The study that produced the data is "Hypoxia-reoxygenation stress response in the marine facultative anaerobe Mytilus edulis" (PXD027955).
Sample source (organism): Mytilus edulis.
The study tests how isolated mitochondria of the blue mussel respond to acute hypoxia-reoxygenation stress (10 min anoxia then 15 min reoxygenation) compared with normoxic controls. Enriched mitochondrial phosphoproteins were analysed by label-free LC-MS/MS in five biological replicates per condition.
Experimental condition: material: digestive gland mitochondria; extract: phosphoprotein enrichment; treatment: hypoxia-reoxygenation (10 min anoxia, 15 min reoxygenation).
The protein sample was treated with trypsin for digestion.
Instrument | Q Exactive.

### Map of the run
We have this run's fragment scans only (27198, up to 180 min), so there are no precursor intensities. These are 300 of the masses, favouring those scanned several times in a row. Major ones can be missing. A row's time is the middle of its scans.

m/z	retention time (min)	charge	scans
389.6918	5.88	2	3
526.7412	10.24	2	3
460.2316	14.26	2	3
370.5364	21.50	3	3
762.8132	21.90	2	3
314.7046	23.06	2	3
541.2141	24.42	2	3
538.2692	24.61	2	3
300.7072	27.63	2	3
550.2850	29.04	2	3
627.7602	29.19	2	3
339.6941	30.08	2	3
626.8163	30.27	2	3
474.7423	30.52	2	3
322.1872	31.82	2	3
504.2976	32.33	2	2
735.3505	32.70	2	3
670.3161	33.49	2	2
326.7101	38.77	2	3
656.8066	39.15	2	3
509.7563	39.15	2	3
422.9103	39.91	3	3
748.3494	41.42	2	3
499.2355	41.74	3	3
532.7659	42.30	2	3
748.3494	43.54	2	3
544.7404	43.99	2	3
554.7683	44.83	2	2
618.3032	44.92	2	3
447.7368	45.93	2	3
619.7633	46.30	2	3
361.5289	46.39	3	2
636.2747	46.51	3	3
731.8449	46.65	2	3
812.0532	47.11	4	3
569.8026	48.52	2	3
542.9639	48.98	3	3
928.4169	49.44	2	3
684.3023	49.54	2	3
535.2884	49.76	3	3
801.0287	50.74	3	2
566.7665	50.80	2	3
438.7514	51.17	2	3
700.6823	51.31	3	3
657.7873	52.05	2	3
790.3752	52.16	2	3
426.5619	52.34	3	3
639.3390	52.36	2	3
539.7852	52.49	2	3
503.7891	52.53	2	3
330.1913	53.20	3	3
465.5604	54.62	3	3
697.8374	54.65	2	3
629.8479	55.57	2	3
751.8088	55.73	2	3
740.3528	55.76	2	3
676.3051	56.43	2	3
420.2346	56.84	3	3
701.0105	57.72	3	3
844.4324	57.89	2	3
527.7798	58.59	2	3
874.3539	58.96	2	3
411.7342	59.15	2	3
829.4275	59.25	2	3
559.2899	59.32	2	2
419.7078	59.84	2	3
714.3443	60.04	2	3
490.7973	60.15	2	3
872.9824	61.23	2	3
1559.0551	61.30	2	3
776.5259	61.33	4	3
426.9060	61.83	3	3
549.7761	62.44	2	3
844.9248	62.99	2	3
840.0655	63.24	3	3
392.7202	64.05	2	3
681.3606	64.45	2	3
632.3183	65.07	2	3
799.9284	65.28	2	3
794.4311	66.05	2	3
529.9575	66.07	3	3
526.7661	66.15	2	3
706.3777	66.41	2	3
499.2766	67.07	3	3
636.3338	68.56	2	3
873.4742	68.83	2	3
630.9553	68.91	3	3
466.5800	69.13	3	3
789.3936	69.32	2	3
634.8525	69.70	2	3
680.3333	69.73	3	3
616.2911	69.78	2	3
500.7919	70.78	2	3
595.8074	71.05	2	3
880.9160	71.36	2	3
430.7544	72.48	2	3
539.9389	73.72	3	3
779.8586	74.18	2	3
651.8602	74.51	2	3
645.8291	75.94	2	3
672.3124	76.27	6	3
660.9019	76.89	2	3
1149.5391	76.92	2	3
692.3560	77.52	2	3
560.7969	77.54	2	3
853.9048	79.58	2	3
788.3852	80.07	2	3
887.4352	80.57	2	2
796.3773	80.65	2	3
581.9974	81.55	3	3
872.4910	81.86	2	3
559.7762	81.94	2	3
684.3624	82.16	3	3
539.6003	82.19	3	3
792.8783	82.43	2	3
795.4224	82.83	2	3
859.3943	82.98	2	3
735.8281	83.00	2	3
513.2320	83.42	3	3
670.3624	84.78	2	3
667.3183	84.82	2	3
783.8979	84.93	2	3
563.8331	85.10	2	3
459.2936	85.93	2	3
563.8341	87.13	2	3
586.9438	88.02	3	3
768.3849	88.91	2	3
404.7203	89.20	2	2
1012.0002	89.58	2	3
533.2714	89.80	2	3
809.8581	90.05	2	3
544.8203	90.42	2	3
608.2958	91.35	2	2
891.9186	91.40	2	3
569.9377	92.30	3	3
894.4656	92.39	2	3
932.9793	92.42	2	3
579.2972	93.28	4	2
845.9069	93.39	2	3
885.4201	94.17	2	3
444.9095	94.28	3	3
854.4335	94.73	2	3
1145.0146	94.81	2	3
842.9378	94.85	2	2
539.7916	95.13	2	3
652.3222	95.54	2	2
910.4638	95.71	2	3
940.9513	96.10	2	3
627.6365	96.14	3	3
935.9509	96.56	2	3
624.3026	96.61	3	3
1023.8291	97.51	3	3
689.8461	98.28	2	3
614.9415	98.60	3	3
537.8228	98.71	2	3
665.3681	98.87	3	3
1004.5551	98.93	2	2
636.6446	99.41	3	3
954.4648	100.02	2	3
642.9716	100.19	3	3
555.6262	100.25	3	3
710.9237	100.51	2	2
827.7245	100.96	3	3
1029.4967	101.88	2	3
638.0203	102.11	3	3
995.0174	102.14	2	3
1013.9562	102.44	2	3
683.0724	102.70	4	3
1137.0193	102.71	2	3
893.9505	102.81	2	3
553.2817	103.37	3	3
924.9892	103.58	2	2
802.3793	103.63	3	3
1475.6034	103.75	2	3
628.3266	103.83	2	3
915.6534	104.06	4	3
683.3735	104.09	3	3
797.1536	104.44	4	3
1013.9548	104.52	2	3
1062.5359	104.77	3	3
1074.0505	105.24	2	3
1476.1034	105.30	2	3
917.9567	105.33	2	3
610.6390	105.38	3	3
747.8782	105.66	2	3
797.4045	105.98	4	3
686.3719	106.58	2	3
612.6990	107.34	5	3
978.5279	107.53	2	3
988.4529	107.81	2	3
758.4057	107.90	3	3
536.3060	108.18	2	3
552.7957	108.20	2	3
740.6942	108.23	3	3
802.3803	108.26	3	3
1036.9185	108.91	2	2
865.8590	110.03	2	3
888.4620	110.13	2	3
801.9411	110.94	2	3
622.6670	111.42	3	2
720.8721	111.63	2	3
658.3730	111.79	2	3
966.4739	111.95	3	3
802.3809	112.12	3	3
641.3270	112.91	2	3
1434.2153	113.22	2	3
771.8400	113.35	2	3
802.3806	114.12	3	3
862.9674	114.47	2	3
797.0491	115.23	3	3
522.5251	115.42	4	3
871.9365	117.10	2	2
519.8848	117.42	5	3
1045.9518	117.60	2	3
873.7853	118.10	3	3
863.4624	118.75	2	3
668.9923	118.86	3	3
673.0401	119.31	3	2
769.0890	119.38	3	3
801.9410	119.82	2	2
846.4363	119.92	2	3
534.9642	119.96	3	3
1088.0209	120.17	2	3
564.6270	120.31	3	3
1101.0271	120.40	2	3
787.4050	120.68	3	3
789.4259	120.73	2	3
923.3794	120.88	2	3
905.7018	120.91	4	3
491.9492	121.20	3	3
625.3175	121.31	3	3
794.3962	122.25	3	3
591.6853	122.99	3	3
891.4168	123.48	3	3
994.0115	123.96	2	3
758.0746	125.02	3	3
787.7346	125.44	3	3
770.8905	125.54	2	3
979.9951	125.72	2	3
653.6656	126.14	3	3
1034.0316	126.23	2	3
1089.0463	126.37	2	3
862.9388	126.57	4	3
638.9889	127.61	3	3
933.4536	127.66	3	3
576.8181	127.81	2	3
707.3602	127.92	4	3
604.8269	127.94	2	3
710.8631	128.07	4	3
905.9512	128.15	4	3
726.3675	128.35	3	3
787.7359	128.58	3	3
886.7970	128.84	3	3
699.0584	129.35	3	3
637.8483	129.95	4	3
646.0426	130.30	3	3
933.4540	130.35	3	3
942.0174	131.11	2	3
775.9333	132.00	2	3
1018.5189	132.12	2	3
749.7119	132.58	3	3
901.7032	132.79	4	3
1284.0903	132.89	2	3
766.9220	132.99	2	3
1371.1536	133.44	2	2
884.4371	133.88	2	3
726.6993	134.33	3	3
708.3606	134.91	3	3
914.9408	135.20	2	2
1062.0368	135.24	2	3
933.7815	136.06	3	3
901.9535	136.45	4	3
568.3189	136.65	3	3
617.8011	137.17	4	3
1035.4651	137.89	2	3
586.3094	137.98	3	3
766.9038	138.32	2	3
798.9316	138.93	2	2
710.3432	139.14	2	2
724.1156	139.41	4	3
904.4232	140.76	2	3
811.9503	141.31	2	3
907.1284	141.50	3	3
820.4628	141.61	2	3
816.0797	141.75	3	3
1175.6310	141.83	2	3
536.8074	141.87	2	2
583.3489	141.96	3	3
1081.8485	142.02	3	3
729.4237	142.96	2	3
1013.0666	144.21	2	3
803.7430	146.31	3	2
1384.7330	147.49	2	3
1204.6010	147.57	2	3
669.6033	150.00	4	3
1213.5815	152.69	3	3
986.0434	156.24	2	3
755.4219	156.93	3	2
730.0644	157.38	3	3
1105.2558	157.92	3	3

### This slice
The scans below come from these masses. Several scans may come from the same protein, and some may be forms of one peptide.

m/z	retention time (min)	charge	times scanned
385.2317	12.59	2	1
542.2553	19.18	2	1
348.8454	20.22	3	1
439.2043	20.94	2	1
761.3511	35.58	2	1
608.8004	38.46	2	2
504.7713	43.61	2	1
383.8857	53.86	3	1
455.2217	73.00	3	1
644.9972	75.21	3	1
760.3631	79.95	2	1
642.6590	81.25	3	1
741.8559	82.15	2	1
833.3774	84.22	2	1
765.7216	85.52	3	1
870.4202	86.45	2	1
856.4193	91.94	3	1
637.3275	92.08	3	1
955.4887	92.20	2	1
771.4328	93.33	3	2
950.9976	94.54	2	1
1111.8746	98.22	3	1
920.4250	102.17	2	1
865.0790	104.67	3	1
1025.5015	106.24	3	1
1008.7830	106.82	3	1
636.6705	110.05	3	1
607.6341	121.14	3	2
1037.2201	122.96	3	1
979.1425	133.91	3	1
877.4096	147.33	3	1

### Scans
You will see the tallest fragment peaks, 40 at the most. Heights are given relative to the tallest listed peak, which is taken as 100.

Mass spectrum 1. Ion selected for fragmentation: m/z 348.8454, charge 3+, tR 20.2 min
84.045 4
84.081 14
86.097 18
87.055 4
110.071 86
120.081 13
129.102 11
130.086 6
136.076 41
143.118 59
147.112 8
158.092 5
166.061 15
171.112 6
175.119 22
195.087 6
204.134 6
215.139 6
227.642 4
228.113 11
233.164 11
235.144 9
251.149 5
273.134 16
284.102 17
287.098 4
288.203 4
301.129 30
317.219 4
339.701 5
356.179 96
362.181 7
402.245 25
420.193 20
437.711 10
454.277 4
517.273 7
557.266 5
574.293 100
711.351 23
Possible sequences:
* AVYHGDNLR [0.99]
Annotation: 574.293 is y5, 356.179 is y6++, 110.071 is immonium H, 143.118 is a2, 136.076 is immonium Y, 301.129 is int YH, 402.245 is y3, 711.351 is y6, 175.119 is y1, 86.097 is immonium L/I, 273.134 is int YH-CO, 437.711 is y7++, 517.273 is y4, 171.112 is b2, 195.087 is int HG, 158.092 is y1-NH3, 557.266 is y5-NH3, 288.203 is y2, 87.055 is immonium N, 287.098 is int GDN

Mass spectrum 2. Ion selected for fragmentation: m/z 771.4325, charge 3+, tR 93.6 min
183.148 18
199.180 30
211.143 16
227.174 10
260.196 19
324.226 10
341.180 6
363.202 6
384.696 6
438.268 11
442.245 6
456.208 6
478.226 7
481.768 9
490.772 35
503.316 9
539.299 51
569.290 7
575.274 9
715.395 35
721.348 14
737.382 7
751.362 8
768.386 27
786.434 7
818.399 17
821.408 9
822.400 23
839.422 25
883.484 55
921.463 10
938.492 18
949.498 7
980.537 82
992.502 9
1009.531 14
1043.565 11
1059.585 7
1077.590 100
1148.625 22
Possible sequences:
* IIPILNTNDAVAPPPAPDKDLK [0.99]
Annotation: 1077.590 is y10, 980.537 is y9, 883.484 is y8, 539.299 is y10++, 490.772 is y9++, 715.395 is y6, 199.180 is a2, 1148.625 is y11, 260.196 is y2, 938.492 is y18++, 183.148 is int IP-CO, 211.143 is int IP, 438.268 is int PILN, 1043.565 is y20++, 227.174 is b2, 324.226 is b3, 503.316 is y4, 481.768 is y9-H2O++, 786.434 is y7, 478.226 is int PPAPD, 1059.585 is y10-H2O, 569.290 is int PDKDL, 341.180 is int PDK, 456.208 is int PDKD, 442.245 is y8++, 363.202 is int APPP

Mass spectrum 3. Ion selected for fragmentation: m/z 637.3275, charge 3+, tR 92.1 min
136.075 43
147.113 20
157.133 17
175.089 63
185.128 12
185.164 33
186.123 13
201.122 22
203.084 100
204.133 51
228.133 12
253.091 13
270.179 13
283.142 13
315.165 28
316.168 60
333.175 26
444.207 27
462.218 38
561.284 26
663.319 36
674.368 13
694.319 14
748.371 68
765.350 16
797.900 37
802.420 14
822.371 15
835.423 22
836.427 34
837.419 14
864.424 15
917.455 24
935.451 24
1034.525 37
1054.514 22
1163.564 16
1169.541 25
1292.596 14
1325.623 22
Possible sequences:
* MALVGLGVDHDQLVEEGK [0.99]
Annotation: 203.084 is b2, 748.371 is y14++, 175.089 is a2, 316.168 is b3, 204.133 is y2, 462.218 is y4, 797.900 is y15++, 663.319 is y12++, 315.165 is y3-H2O, 444.207 is y4-H2O, 561.284 is y5, 333.175 is y3, 1169.541 is y10, 917.455 is y8, 1325.623 is y12, 1054.514 is y9, 147.113 is y1, 157.133 is int AL-CO, 802.420 is y7, 674.368 is y6, 253.091 is int DH, 270.179 is int LVG, 186.123 is y2-H2O, 185.128 is int AL, 228.133 is int GLG

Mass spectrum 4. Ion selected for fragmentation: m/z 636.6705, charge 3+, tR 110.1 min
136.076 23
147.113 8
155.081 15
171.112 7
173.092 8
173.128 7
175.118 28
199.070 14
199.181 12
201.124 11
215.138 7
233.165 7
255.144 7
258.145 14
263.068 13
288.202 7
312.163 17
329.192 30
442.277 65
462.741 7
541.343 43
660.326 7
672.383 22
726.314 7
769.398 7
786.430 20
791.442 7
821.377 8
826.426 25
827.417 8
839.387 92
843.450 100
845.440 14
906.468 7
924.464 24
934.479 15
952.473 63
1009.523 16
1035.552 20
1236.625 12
Possible sequences:
* LSGLHDTDIIGNMVLGPR [0.99]
Annotation: 843.450 is y8, 839.387 is b8, 442.277 is y4, 952.473 is b9, 541.343 is y5, 329.192 is y3, 175.118 is y1, 826.426 is y8-NH3, 672.383 is y6, 786.430 is y7, 312.163 is b6++, 155.081 is int GP, 845.440 is y16-H2O++, 258.145 is b3, 1236.625 is b12, 201.124 is b2, 821.377 is b8-H2O, 173.128 is a2, 769.398 is y14++, 255.144 is y2-NH3, 171.112 is int GL

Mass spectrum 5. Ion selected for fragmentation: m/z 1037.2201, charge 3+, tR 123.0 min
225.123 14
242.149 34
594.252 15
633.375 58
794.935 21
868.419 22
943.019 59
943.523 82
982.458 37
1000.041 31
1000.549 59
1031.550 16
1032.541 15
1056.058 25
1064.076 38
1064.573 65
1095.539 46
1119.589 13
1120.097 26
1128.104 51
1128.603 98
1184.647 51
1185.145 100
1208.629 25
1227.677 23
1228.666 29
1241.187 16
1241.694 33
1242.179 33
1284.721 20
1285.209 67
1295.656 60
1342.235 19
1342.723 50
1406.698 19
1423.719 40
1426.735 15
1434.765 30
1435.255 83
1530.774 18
Possible sequences:
* LQGQDSLLQQNPSLGFRPVPSVDMTLIR [0.90]
Annotation: 1185.145 is y21++ isotope, 1128.603 is y20++ isotope, 1435.255 is y26++ isotope, 943.523 is y17++ isotope, 1064.573 is y19++ isotope, 1295.656 is b24-H2O++, 1000.549 is y18++ isotope, 943.019 is y17++, 633.375 is y5, 1128.104 is y20++, 1184.647 is y21++, 1064.076 is y19++, 242.149 is b2, 1241.694 is y22++ isotope, 1000.041 is y18++, 1434.765 is y26++, 1120.097 is y20-NH3++ isotope, 1227.677 is y11, 1284.721 is y23++, 1342.235 is y24++, 1031.550 is y9, 1241.187 is y22++, 225.123 is b2-NH3, 1119.589 is y20-NH3++

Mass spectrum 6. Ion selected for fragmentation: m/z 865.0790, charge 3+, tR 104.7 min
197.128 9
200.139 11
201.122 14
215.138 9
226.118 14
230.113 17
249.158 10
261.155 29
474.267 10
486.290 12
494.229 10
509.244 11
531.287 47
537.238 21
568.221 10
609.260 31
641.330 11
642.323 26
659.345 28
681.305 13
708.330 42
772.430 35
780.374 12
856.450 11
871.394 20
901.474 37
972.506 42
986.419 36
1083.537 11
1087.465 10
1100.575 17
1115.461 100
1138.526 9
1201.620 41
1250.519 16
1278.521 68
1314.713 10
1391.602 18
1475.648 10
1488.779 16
Possible sequences: unassigned

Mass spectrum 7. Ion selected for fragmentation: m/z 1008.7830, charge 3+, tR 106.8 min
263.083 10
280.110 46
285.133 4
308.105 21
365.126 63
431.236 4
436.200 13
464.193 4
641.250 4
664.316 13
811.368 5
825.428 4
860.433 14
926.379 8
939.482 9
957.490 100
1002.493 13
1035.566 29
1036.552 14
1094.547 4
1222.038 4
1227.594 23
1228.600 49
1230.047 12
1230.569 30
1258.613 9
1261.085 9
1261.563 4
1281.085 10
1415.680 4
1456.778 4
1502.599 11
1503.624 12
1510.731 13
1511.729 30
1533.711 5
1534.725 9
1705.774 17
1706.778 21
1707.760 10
Possible sequences:
* C[+57.0215]FGVTPADQDNIGDFEYHPPQGFHFK via the M+1 peak [0.85]
Annotation: 957.490 is y8, 365.126 is b3, 280.110 is a2, 1706.778 is y14 isotope, 308.105 is b2, 1705.774 is y14, 860.433 is y7, 436.200 is a4, 664.316 is int PPQGFH, 1230.047 is y21++, 1534.725 is y12 isotope, 1533.711 is y12, 464.193 is b4, 1094.547 is y9, 285.133 is int FH, 641.250 is int PADQDN, 431.236 is y3

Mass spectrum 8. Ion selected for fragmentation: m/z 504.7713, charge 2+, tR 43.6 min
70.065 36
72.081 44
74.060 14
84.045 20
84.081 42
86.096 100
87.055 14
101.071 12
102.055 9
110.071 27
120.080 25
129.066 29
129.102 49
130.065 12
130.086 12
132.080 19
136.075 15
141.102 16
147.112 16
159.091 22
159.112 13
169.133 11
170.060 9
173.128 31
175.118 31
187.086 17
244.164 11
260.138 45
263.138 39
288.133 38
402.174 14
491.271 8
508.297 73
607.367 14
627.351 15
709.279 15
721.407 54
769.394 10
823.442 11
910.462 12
Possible sequences:
* TWNVPVHR [0.99]
Annotation: 508.297 is y4, 721.407 is y6, 260.138 is a2, 72.081 is immonium V, 288.133 is b2, 70.065 is immonium P, 175.118 is y1, 110.071 is immonium H, 159.091 is immonium W, 607.367 is y5, 402.174 is b3, 74.060 is a1, 87.055 is immonium N, 491.271 is y4-NH3

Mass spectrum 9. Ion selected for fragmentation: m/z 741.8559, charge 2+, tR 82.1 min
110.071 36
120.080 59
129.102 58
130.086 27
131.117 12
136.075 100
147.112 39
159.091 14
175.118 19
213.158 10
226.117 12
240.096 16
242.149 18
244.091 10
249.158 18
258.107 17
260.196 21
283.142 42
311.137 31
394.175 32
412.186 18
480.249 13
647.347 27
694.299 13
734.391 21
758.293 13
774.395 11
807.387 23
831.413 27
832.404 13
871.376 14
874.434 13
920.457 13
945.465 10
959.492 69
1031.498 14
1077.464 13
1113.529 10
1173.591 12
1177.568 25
Possible sequences:
* LQQEIIM[+15.9949]SMSMR [0.50]
* LQQEIIMSM[+15.9949]SMR [0.30]
* LQQEIIMSMSM[+15.9949]R [0.15]
These differ only in where the modification sits.
Annotation under the best match: 959.492 is b8, 1177.568 is b10, 807.387 is y7-CH4SO, 175.118 is y1, 242.149 is b2, 871.376 is y7, 694.299 is y6-CH4SO, 758.293 is y6, 1113.529 is y9

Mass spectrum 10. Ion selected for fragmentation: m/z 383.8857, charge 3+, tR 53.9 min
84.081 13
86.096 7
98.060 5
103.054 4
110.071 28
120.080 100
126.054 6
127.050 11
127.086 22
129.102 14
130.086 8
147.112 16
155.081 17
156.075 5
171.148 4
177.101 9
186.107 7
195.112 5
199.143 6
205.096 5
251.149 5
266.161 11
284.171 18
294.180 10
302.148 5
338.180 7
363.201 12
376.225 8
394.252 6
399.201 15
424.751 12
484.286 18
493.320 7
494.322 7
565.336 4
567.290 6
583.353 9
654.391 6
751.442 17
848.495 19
Possible sequences:
* FGPPPAVSLHK [0.99]
Annotation: 120.080 is immonium F, 110.071 is immonium H, 127.086 is int GP-CO, 848.495 is y8, 284.171 is y2, 484.286 is y4, 751.442 is y7, 155.081 is int GP, 147.112 is y1, 399.201 is b4, 129.102 is y1-H2O, 84.081 is immonium K-NH3, 363.201 is int PPPA, 424.751 is y8++, 266.161 is y2-H2O, 177.101 is a2, 583.353 is y5, 376.225 is y7++, 130.086 is y1-NH3, 338.180 is int SLH, 86.096 is immonium L/I, 654.391 is y6, 567.290 is b6, 205.096 is b2, 195.112 is int PP, 302.148 is b3, 251.149 is int LH, 565.336 is int PPAVSL

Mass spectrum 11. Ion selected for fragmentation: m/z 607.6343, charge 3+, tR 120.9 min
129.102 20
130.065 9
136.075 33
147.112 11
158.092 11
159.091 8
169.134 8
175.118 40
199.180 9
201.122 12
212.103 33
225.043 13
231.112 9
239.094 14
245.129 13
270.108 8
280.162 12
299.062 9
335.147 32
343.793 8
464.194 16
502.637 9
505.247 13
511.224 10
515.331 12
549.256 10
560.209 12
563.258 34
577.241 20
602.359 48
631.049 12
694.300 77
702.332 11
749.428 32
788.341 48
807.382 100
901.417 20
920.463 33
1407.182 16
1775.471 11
Possible sequences:
* FM[+15.9949]NPAPNILIMVEC[+57.0215]R [0.99]
Annotation: 807.382 is y6, 694.300 is y5, 788.341 is b7, 175.118 is y1, 563.258 is y4, 920.463 is y7, 212.103 is int NP, 335.147 is y2, 901.417 is b8, 577.241 is b5, 464.194 is y3, 245.129 is int IM, 560.209 is b5-NH3, 158.092 is y1-NH3, 231.112 is b2-CH4SO

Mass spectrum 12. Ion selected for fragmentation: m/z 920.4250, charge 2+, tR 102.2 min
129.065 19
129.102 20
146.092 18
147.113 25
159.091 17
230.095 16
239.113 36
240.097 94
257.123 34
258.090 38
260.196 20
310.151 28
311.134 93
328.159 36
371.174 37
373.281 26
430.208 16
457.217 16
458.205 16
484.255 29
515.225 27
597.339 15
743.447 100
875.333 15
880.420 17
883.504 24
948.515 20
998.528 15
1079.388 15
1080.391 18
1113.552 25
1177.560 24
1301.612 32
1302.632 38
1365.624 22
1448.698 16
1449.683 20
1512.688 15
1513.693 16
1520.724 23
Possible sequences:
* QQAFGMDDGM[+15.9949]PC[+57.0215]ILLK [0.98]
Annotation: 743.447 is y6, 240.097 is b2-NH3, 311.134 is b3-NH3, 258.090 is int PC[+57.0215], 371.174 is int PC[+57.0215]I, 239.113 is b2-H2O, 328.159 is b3, 257.123 is b2, 484.255 is int PC[+57.0215]IL, 310.151 is b3-H2O, 515.225 is b5-NH3, 373.281 is y3, 1113.552 is y10-CH4SO, 147.113 is y1, 883.504 is y8-CH4SO, 1177.560 is y10, 1365.624 is y12, 260.196 is y2, 129.102 is y1-H2O, 1080.391 is b10-H2O isotope, 458.205 is b4-NH3, 457.217 is b4-H2O, 1448.698 is y13-CH4SO, 1513.693 is y13 isotope, 230.095 is int PC[+57.0215]-CO, 1079.388 is b10-H2O, 998.528 is y9-CH4SO, 597.339 is int PC[+57.0215]ILL, 875.333 is b8-H2O, 1512.688 is y13

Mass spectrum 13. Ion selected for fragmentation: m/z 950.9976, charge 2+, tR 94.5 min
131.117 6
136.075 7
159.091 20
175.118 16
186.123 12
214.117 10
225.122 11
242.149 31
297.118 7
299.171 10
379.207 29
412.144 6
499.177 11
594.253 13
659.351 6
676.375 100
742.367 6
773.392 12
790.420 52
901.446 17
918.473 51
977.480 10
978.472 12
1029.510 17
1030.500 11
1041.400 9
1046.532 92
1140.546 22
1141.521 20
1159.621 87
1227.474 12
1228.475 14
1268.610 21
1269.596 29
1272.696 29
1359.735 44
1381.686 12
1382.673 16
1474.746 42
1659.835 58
Possible sequences:
* LQGQDSLLQQNPSLGFR [0.99]
Annotation: 676.375 is y6, 1046.532 is y9, 1159.621 is y10, 1659.835 is y15, 790.420 is y7, 918.473 is y8, 1359.735 is y12, 1474.746 is y13, 242.149 is b2, 1272.696 is y11, 379.207 is y3, 901.446 is y8-NH3, 1029.510 is y9-NH3, 175.118 is y1, 773.392 is y7-NH3, 225.122 is b2-NH3, 299.171 is b3, 742.367 is b7, 659.351 is y6-NH3

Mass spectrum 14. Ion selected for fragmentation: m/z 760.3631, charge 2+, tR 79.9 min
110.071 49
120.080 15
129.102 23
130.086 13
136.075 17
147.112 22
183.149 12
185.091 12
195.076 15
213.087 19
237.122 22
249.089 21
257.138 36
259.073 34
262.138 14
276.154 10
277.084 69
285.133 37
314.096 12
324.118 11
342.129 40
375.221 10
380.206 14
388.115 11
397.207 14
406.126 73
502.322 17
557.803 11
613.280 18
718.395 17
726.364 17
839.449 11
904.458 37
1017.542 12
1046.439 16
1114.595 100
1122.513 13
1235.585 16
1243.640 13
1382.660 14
Possible sequences:
* HFIDDTTSEVLDK [0.98]
Annotation: 110.071 is immonium H, 285.133 is b2, 257.138 is a2, 129.102 is y1-H2O, 147.112 is y1, 1235.585 is y11, 1046.439 is b9, 120.080 is immonium F, 1382.660 is y12, 380.206 is b3-H2O, 262.138 is y2, 130.086 is y1-NH3, 1122.513 is y10, 375.221 is y3
Likely interfering peptide: M[+15.9949]EEPLGETDLIEK (2+, m/z 760.36): 276.154 is y2, 277.084 is b2, 406.126 is b3, 502.322 is y4, 718.395 is y6, 904.458 is y8, 1017.542 is y9, 1114.595 is y10, 1243.640 is y11

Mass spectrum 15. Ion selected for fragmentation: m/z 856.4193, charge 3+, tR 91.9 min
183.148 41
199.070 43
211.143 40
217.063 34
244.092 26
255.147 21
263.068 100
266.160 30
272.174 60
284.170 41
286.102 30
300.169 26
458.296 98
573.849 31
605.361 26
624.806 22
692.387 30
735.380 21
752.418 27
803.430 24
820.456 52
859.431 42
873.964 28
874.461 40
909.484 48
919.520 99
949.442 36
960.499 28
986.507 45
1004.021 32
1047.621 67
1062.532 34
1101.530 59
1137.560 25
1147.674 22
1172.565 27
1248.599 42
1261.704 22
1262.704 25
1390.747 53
Possible sequences:
* WLLQGHGQAAADFADGQEQFIHK [0.90]
Annotation: 272.174 is a2, 1101.530 is y9, 986.507 is y8, 1248.599 is b12, 284.170 is y2, 1062.532 is b10, 266.160 is y2-H2O, 1172.565 is y10, 244.092 is int ADG, 300.169 is b2, 624.806 is b12++, 735.380 is b6

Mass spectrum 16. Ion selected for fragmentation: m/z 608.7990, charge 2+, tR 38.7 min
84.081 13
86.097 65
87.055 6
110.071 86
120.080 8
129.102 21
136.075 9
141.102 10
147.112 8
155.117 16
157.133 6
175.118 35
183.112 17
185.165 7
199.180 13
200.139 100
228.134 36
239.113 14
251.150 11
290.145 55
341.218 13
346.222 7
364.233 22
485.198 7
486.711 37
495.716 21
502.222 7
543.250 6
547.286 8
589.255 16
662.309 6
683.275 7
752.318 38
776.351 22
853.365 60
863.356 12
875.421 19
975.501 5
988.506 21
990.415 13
Possible sequences:
* LLHTYSPDDR [0.99]
Annotation: 110.071 is immonium H, 86.097 is immonium L/I, 853.365 is y7, 290.145 is y2, 752.318 is y6, 486.711 is y8-H2O++, 175.118 is y1, 364.233 is b3, 495.716 is y8++, 589.255 is y5, 239.113 is int HT, 199.180 is a2, 990.415 is y8, 251.150 is int LH, 136.075 is immonium Y, 346.222 is b3-H2O, 502.222 is y4, 485.198 is y4-NH3, 543.250 is y9-H2O++
Likely interfering peptide: NILVNDNNTAK (2+, m/z 608.32): 147.112 is y1, 228.134 is b2, 341.218 is b3, 662.309 is y6, 776.351 is y7, 875.421 is y8, 988.506 is y9

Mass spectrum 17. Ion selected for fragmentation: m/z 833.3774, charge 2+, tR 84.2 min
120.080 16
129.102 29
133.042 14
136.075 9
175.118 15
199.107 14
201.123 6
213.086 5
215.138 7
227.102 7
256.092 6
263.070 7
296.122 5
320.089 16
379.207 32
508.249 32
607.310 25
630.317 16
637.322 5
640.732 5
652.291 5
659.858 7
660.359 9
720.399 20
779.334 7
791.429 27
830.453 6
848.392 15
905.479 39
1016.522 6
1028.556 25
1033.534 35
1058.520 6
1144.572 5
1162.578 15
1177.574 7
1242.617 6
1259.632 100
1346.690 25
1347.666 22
Possible sequences:
* GDM[+15.9949]SPEQNALVEGFR [0.99]
Annotation: 1259.632 is y11, 905.479 is y8, 1033.534 is y9, 508.249 is y4, 379.207 is y3, 791.429 is y7, 607.310 is y5, 720.399 is y6, 630.317 is y11++, 320.089 is b3, 120.080 is immonium F, 1162.578 is y10, 175.118 is y1, 199.107 is int PE-CO, 227.102 is int PE, 263.070 is int DM[+15.9949], 256.092 is b3-CH4SO, 1144.572 is y10-H2O

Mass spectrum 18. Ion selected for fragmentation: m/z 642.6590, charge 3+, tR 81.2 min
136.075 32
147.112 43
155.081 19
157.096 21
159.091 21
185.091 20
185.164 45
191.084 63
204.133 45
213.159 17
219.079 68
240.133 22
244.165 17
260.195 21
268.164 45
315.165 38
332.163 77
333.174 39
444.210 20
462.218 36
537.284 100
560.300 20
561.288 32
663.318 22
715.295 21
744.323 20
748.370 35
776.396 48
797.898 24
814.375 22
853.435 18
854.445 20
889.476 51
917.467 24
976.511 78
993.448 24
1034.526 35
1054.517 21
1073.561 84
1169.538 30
Compared with scan 3, the neutral mass is about 15.99 Da heavier. Shared peaks include that scan's y3, y4, y5, y9, y10, y12++, y14++ and y15++. Shifted by that mass: scan 3's b2 to 219.079, b3 to 332.163.
Possible sequences:
* M[+15.9949]ALVGLGVDHDQLVEEGK [0.99]
Annotation: 332.163 is b3, 219.079 is b2, 191.084 is a2, 268.164 is b3-CH4SO, 204.133 is y2, 185.164 is int LV-CO, 147.112 is y1, 333.174 is y3, 315.165 is y3-H2O, 462.218 is y4, 748.370 is y14++, 561.288 is y5, 1169.538 is y10, 797.898 is y15++, 663.318 is y12++, 1054.517 is y9, 157.096 is int VG, 854.445 is y16++, 444.210 is y4-H2O, 155.081 is b2-CH4SO, 213.159 is int LV

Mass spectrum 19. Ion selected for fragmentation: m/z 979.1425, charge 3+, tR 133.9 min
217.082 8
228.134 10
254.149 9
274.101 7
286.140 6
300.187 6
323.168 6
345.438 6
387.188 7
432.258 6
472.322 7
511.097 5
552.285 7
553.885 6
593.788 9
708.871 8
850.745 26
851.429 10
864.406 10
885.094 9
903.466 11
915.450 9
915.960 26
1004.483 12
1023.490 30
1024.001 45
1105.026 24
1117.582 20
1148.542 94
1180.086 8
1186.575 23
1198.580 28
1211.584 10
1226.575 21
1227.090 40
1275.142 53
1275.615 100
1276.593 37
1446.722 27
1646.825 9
Possible sequences:
* LGDTPGVSYSEVANEALEC[+57.0215]GREELAIR [0.90]
Annotation: 1148.542 is y20++, 1275.142 is y23++, 1276.593 is b13, 1023.490 is y18++, 1105.026 is y19++, 1226.575 is y22++, 915.450 is y16++, 254.149 is int PGV, 708.871 is y12++, 552.285 is y9++, 387.188 is b4, 472.322 is y4, 274.101 is int GDT, 286.140 is b3

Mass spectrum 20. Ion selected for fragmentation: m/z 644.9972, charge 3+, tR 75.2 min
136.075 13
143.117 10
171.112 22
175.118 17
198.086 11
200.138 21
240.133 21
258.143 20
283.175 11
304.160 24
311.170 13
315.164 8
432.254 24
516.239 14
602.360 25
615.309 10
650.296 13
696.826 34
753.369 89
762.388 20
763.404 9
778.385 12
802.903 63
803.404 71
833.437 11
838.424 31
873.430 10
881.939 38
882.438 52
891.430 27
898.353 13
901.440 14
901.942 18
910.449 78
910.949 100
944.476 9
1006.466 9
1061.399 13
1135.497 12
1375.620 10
Possible sequences:
* LGSAVITREDEC[+57.0215]GLSLGR [0.99]
Annotation: 910.949 is y17++ isotope, 753.369 is y13++, 910.449 is y17++, 803.404 is y14++ isotope, 802.903 is y14++, 882.438 is y16++ isotope, 881.939 is y16++, 696.826 is y12++, 838.424 is y15++, 891.430 is y8, 602.360 is y6, 432.254 is y4, 171.112 is b2, 240.133 is b3-H2O, 258.143 is b3, 762.388 is y7, 901.942 is y17-NH3++, 175.118 is y1, 901.440 is y17-H2O++, 311.170 is b4-H2O, 1135.497 is y10, 1375.620 is y12-NH3, 143.117 is a2, 1006.466 is y9, 315.164 is int GSAV

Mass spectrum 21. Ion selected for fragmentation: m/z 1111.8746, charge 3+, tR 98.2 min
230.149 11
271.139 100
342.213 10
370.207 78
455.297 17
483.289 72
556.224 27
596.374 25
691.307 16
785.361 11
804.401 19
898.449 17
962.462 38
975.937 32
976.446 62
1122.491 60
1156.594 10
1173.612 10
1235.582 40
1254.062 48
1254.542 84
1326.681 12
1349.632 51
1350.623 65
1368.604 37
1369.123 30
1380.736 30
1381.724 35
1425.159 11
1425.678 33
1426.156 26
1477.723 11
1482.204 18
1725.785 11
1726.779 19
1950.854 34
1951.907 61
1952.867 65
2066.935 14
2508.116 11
Possible sequences:
* AAQVLITKPDIDDPESC[+57.0215]KN[+0.9840]LC[+57.0215]GTLNELC[+57.0215]R via the M+2 peak [0.50]
* AAQVLITKPDIDDPESC[+57.0215]KNLC[+57.0215]GTLNELC[+57.0215]R via the M+3 peak [0.40]
Deamidation and a 13C precursor both add about 1 Da.
Annotation under the best match: 271.139 is b3, 370.207 is b4, 483.289 is b5, 1350.623 is y11, 976.446 is y16++, 1122.491 is y9, 1254.062 is y21++, 1235.582 is y10, 962.462 is y8, 1368.604 is y23++, 1380.736 is b13, 556.224 is int PDIDD, 596.374 is b6, 804.401 is y6, 1726.779 is y14 isotope, 455.297 is a5, 691.307 is y5, 2066.935 is y17, 230.149 is int TK, 1425.159 is y24++, 1725.785 is y14, 342.213 is a4

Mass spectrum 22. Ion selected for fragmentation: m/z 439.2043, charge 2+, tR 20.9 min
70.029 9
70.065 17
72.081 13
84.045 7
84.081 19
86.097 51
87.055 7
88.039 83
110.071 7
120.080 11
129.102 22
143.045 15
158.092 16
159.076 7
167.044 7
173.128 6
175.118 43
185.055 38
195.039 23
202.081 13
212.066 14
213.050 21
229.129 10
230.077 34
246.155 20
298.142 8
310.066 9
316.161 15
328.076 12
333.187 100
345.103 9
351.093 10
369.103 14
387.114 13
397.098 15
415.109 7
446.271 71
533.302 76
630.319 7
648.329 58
Possible sequences:
* DNDSLSAR [0.99]
Annotation: 333.187 is y3, 88.039 is a1, 533.302 is y5, 446.271 is y4, 648.329 is y6, 86.097 is immonium L/I, 175.118 is y1, 230.077 is b2, 213.050 is b2-NH3, 246.155 is y2, 158.092 is y1-NH3, 316.161 is y3-NH3, 212.066 is b2-H2O, 202.081 is a2, 328.076 is b3-NH3, 229.129 is y2-NH3, 345.103 is b3, 87.055 is immonium N, 630.319 is y6-H2O, 415.109 is b4-NH3, 159.076 is int SA

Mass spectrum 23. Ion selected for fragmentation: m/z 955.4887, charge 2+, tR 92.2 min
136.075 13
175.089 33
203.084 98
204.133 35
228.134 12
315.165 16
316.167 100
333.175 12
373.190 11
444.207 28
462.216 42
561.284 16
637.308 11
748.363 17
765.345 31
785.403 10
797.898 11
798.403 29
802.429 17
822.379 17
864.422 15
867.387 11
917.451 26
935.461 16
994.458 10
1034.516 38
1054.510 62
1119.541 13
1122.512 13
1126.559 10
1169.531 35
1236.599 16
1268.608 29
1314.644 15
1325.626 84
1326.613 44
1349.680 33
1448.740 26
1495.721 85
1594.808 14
Same neutral mass as scan 3, in a different charge state and at about the same time. Shared peaks include that scan's y5, y7, y8, y9, y10, y12, y14++ and y15++.
Possible sequences:
* MALVGLGVDHDQLVEEGK [0.99]
Annotation: 316.167 is b3, 203.084 is b2, 1495.721 is y14, 1325.626 is y12, 1054.510 is y9, 462.216 is y4, 204.133 is y2, 1169.531 is y10, 175.089 is a2, 1349.680 is b13, 1268.608 is y11, 444.207 is y4-H2O, 1448.740 is b14, 917.451 is y8, 802.429 is y7, 748.363 is y14++, 315.165 is y3-H2O, 1236.599 is b12, 561.284 is y5, 1594.808 is y15, 228.134 is int GLG, 333.175 is y3, 797.898 is y15++, 785.403 is y7-NH3

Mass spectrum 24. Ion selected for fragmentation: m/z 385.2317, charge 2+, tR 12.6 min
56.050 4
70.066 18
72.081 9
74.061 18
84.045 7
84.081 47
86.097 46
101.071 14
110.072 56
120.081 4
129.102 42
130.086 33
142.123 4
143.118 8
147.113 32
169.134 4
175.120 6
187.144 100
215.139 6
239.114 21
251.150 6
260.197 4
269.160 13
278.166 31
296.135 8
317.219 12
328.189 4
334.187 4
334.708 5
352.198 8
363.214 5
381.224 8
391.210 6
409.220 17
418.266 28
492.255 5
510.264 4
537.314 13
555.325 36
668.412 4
Possible sequences:
* TLHTGLK [0.99]
Annotation: 187.144 is a2, 110.072 is immonium H, 84.081 is immonium K-NH3, 86.097 is immonium L/I, 129.102 is y1-H2O, 555.325 is y5, 130.086 is y1-NH3, 147.113 is y1, 278.166 is y5++, 418.266 is y4, 239.114 is int HT, 74.061 is a1, 409.220 is int LHTG, 269.160 is y5-H2O++, 537.314 is y5-H2O, 317.219 is y3, 352.198 is b3, 296.135 is int HTG, 215.139 is b2, 251.150 is int LH, 334.708 is y6++, 492.255 is b5-H2O, 668.412 is y6, 260.197 is y2, 334.187 is b3-H2O, 510.264 is b5

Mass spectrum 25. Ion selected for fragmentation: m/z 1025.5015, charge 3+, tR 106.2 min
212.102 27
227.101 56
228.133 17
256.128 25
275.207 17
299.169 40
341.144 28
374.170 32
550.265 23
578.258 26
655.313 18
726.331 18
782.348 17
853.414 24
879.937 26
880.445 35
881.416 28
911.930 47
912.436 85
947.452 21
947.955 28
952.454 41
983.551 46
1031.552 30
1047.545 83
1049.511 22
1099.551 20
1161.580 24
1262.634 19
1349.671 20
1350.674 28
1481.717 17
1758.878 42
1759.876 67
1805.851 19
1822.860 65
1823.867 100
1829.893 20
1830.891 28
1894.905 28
Possible sequences: unknown

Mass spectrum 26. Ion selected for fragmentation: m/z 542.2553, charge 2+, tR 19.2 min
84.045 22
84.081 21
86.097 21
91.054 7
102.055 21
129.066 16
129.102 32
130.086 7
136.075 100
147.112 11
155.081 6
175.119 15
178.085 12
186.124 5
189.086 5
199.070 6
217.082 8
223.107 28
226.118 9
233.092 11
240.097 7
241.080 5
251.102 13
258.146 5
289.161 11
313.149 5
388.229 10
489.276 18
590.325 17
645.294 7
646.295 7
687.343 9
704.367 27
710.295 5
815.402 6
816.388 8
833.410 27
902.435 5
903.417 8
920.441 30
Possible sequences:
* YSENTTVNR [0.99]
Annotation: 136.075 is immonium Y, 920.441 is y8, 223.107 is a2, 704.367 is y6, 833.410 is y7, 84.045 is immonium E-H2O, 102.055 is immonium E, 489.276 is y4, 590.325 is y5, 175.119 is y1, 251.102 is b2, 233.092 is b2-H2O, 289.161 is y2, 388.229 is y3, 687.343 is y6-NH3, 816.388 is y7-NH3, 217.082 is int SE, 903.417 is y8-NH3, 199.070 is int SE-H2O, 815.402 is y7-H2O, 902.435 is y8-H2O, 189.086 is int SE-CO

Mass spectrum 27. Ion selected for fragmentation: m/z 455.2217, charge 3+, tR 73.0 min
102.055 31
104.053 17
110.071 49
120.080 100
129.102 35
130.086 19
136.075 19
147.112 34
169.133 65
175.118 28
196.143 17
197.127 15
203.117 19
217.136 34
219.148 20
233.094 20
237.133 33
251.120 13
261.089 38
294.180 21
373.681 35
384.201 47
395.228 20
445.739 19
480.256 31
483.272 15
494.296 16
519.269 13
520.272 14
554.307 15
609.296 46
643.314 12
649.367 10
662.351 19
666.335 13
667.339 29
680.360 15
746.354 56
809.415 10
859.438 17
Possible sequences:
* LMEMIHEAAYR [0.99]
Annotation: 746.354 is y6, 110.071 is immonium H, 609.296 is y5, 373.681 is y6++, 217.136 is a2, 480.256 is y4, 102.055 is immonium E, 175.118 is y1, 136.075 is immonium Y, 859.438 is y7, 104.053 is immonium M
Likely interfering peptide: VHFVAEGEVTFK (3+, m/z 454.91): 147.112 is y1, 237.133 is b2, 294.180 is y2, 384.201 is b3, 395.228 is y3, 483.272 is b4, 494.296 is y4, 554.307 is b5, 680.360 is y6

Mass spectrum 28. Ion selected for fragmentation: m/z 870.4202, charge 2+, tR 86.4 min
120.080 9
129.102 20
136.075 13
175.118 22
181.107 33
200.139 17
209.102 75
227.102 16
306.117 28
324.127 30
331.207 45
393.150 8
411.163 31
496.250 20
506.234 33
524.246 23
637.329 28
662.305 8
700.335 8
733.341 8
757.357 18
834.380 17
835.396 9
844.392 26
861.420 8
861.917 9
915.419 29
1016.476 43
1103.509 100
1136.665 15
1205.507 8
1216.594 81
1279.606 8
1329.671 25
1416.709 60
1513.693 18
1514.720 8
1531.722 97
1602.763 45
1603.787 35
Possible sequences:
* HADSLLSTASGFTNYR [0.99]
Annotation: 1103.509 is y10, 1531.722 is y14, 1216.594 is y11, 209.102 is b2, 1416.709 is y13, 1602.763 is y15, 1016.476 is y9, 506.234 is b5-H2O, 181.107 is a2, 411.163 is b4, 324.127 is b3, 915.419 is y8, 637.329 is b6, 306.117 is b3-H2O, 844.392 is y7, 1329.671 is y12, 524.246 is b5, 175.118 is y1, 496.250 is a5, 757.357 is y6, 136.075 is immonium Y, 861.917 is precursor-NH3++, 120.080 is immonium F, 393.150 is b4-H2O, 1514.720 is y14-NH3, 700.335 is y5, 861.420 is precursor-H2O++

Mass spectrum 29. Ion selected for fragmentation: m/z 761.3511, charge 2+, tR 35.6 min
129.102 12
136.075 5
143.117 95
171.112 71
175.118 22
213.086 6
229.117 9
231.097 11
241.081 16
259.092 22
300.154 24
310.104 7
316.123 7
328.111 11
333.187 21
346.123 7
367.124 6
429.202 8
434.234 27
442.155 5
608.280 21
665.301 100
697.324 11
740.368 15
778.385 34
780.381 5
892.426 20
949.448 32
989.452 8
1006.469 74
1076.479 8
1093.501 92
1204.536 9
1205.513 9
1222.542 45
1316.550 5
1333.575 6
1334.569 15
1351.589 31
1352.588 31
Possible sequences:
* AVEESGGNLGC[+71.0371]TGTR [0.90]
Annotation: 665.301 is y6, 143.117 is a2, 1093.501 is y11, 1006.469 is y10, 171.112 is b2, 1222.542 is y12, 778.385 is y7, 949.448 is y9, 1352.588 is y13 isotope, 1351.589 is y13, 434.234 is y4, 300.154 is b3, 259.092 is int EE, 175.118 is y1, 608.280 is y5, 333.187 is y3, 892.426 is y8, 241.081 is int EE-H2O, 1334.569 is y13-NH3, 328.111 is int EES-H2O, 231.097 is int EE-CO, 1205.513 is y12-NH3, 1204.536 is y12-H2O, 229.117 is int VE, 989.452 is y10-NH3, 1076.479 is y11-NH3, 346.123 is int EES, 316.123 is int SGGN, 1333.575 is y13-H2O

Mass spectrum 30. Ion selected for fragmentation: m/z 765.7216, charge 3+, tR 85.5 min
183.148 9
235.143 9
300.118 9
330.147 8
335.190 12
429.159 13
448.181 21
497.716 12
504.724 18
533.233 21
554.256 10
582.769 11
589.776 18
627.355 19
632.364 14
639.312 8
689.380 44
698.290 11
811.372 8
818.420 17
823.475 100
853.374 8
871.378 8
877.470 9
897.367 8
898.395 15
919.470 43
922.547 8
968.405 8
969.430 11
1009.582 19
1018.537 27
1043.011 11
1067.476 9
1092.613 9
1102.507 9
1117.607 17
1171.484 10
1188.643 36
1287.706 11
Possible sequences:
* LPSDEPMTHVAVVTEGPSLTSK [0.99]
Annotation: 689.380 is y7, 919.470 is y9, 1188.643 is y12, 1018.537 is y10, 589.776 is b11++, 504.724 is b9++, 1117.607 is y11, 818.420 is y8, 632.364 is y6, 429.159 is int PSDE, 335.190 is y3, 1287.706 is y13, 1043.011 is y20++, 554.256 is b10++, 300.118 is int PSD, 183.148 is a2, 330.147 is int PMT, 853.374 is b8-H2O, 871.378 is b8, 639.312 is b12++

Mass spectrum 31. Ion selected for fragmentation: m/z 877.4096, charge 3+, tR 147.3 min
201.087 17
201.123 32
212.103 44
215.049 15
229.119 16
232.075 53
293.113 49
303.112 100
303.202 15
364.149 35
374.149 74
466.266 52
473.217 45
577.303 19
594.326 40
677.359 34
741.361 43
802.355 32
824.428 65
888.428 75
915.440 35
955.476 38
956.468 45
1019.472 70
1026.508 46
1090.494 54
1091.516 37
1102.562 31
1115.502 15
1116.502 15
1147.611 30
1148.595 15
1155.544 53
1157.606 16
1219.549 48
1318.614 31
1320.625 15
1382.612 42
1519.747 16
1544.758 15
Possible sequences:
* AC[+57.0215]AAVGQSGLMSLYEAMFM[+15.9949]QYGVK via the M+2 peak [0.99]
Annotation: 303.112 is b3, 888.428 is y7, 374.149 is b4, 1019.472 is y8, 824.428 is y7-CH4SO, 1155.544 is y10-CH4SO, 232.075 is b2, 466.266 is y4, 293.113 is int YE, 1219.549 is y10, 1026.508 is y9-CH4SO, 473.217 is b5, 741.361 is y6, 1382.612 is y11, 594.326 is y5, 955.476 is y8-CH4SO, 915.440 is b10, 364.149 is int YEA, 677.359 is y6-CH4SO, 802.355 is b9, 201.123 is int SL, 1318.614 is y11-CH4SO, 577.303 is y5-NH3, 201.087 is int EA, 303.202 is y3, 1116.502 is b12-H2O isotope, 1115.502 is b12-H2O

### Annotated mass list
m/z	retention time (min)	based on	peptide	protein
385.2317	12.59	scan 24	TLHTGLK	Delta-1-pyrroline-5-carboxylate synthase (A0A8S3T1Z1)
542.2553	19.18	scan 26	YSENTTVNR	QCR2 (A0A8S3U2W9)
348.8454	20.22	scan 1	AVYHGDNLR	QCR2 (A0A8S3U2W9)
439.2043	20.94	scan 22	DNDSLSAR	Delta-1-pyrroline-5-carboxylate synthase (A0A8S3T1Z1)
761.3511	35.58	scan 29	AVEESGGNLGC[+71.0371]TGTR	QCR2 (A0A8S3U2W9)
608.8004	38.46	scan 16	LLHTYSPDDR	Delta-1-pyrroline-5-carboxylate synthase (A0A8S3T1Z1)
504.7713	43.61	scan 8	TWNVPVHR	O-acyltransferase (A0A8S3RTR6)
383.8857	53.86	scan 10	FGPPPAVSLHK	Delta-1-pyrroline-5-carboxylate synthase (A0A8S3T1Z1)
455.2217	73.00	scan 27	LMEMIHEAAYR	QCR2 (A0A8S3U2W9)
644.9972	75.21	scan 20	LGSAVITREDEC[+57.0215]GLSLGR	Delta-1-pyrroline-5-carboxylate synthase (A0A8S3T1Z1)
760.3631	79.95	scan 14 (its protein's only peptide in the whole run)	HFIDDTTSEVLDK	Tumor necrosis factor alpha-induced protein 8-like protein (A0A8S3QJA0) (rests on one peptide)
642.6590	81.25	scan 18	M[+15.9949]ALVGLGVDHDQLVEEGK	QCR2 (A0A8S3U2W9)
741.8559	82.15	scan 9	LQQEIIM[+15.9949]SMSMR (site uncertain)	Delta-1-pyrroline-5-carboxylate synthase (A0A8S3T1Z1)
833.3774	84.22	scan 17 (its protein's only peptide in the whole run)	GDM[+15.9949]SPEQNALVEGFR	non-specific serine/threonine protein kinase (A0A8S3QA46) (rests on one peptide)
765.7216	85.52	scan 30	LPSDEPMTHVAVVTEGPSLTSK	QCR2 (A0A8S3U2W9)
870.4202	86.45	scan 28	HADSLLSTASGFTNYR	O-acyltransferase (A0A8S3RTR6)
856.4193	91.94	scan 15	WLLQGHGQAAADFADGQEQFIHK	Delta-1-pyrroline-5-carboxylate synthase (A0A8S3T1Z1)
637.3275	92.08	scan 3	MALVGLGVDHDQLVEEGK	QCR2 (A0A8S3U2W9)
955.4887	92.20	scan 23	MALVGLGVDHDQLVEEGK	QCR2 (A0A8S3U2W9)
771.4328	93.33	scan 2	IIPILNTNDAVAPPPAPDKDLK	Delta-1-pyrroline-5-carboxylate synthase (A0A8S3T1Z1)
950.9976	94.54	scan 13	LQGQDSLLQQNPSLGFR	ATP1B (A0A8S3R2X9)
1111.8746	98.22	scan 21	AAQVLITKPDIDDPESC[+57.0215]KN[+0.9840]LC[+57.0215]GTLNELC[+57.0215]R via the M+2 peak (uncertain)	Delta-1-pyrroline-5-carboxylate synthase (A0A8S3T1Z1)
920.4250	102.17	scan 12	QQAFGMDDGM[+15.9949]PC[+57.0215]ILLK	ATP1B (A0A8S3R2X9)
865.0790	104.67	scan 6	unknown	-
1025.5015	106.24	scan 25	unknown	-
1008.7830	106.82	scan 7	C[+57.0215]FGVTPADQDNIGDFEYHPPQGFHFK via the M+1 peak	ATP1B (A0A8S3R2X9)
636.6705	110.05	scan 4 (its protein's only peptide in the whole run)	LSGLHDTDIIGNMVLGPR	Rhotekin (A0A8S3R4T3) (rests on one peptide)
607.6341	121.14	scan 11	FM[+15.9949]NPAPNILIMVEC[+57.0215]R	ATP1B (A0A8S3R2X9)
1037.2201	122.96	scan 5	LQGQDSLLQQNPSLGFRPVPSVDMTLIR	ATP1B (A0A8S3R2X9)
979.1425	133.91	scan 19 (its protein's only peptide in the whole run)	LGDTPGVSYSEVANEALEC[+57.0215]GREELAIR	Vacuolar protein sorting-associated protein 16 homolog (A0A8S3TYA3) (rests on one peptide)
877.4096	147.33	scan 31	AC[+57.0215]AAVGQSGLMSLYEAMFM[+15.9949]QYGVK via the M+2 peak	Delta-1-pyrroline-5-carboxylate synthase (A0A8S3T1Z1)

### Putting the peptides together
- Scans 1, 3, 18, 23, 26, 27, 29 and 30: 6 peptides of QCR2 (MEDL_49481, A0A8S3U2W9). These scans cover residues 101-115, 176-186, 214-231, 249-279 and 299-307 of its 531 residues.
- Scans 2, 9, 10, 15, 16, 20, 21, 22, 24 and 31: 10 peptides of Delta-1-pyrroline-5-carboxylate synthase (MEDL_37784, A0A8S3T1Z1). These scans cover residues 102-119, 152-163, 182-234, 237-258, 265-272, 303-312, 454-460, 553-563 and 659-681 of its 705 residues.
- Scans 5, 7, 11, 12 and 13: 5 peptides of ATP1B (MEDL_16794, A0A8S3R2X9). These scans cover residues 85-112, 180-195, 230-255 and 274-288 of its 312 residues.
- Scans 8 and 28: 2 peptides of O-acyltransferase (MEDL_22412, A0A8S3RTR6). These scans cover residues 116-131 and 432-439 of its 542 residues.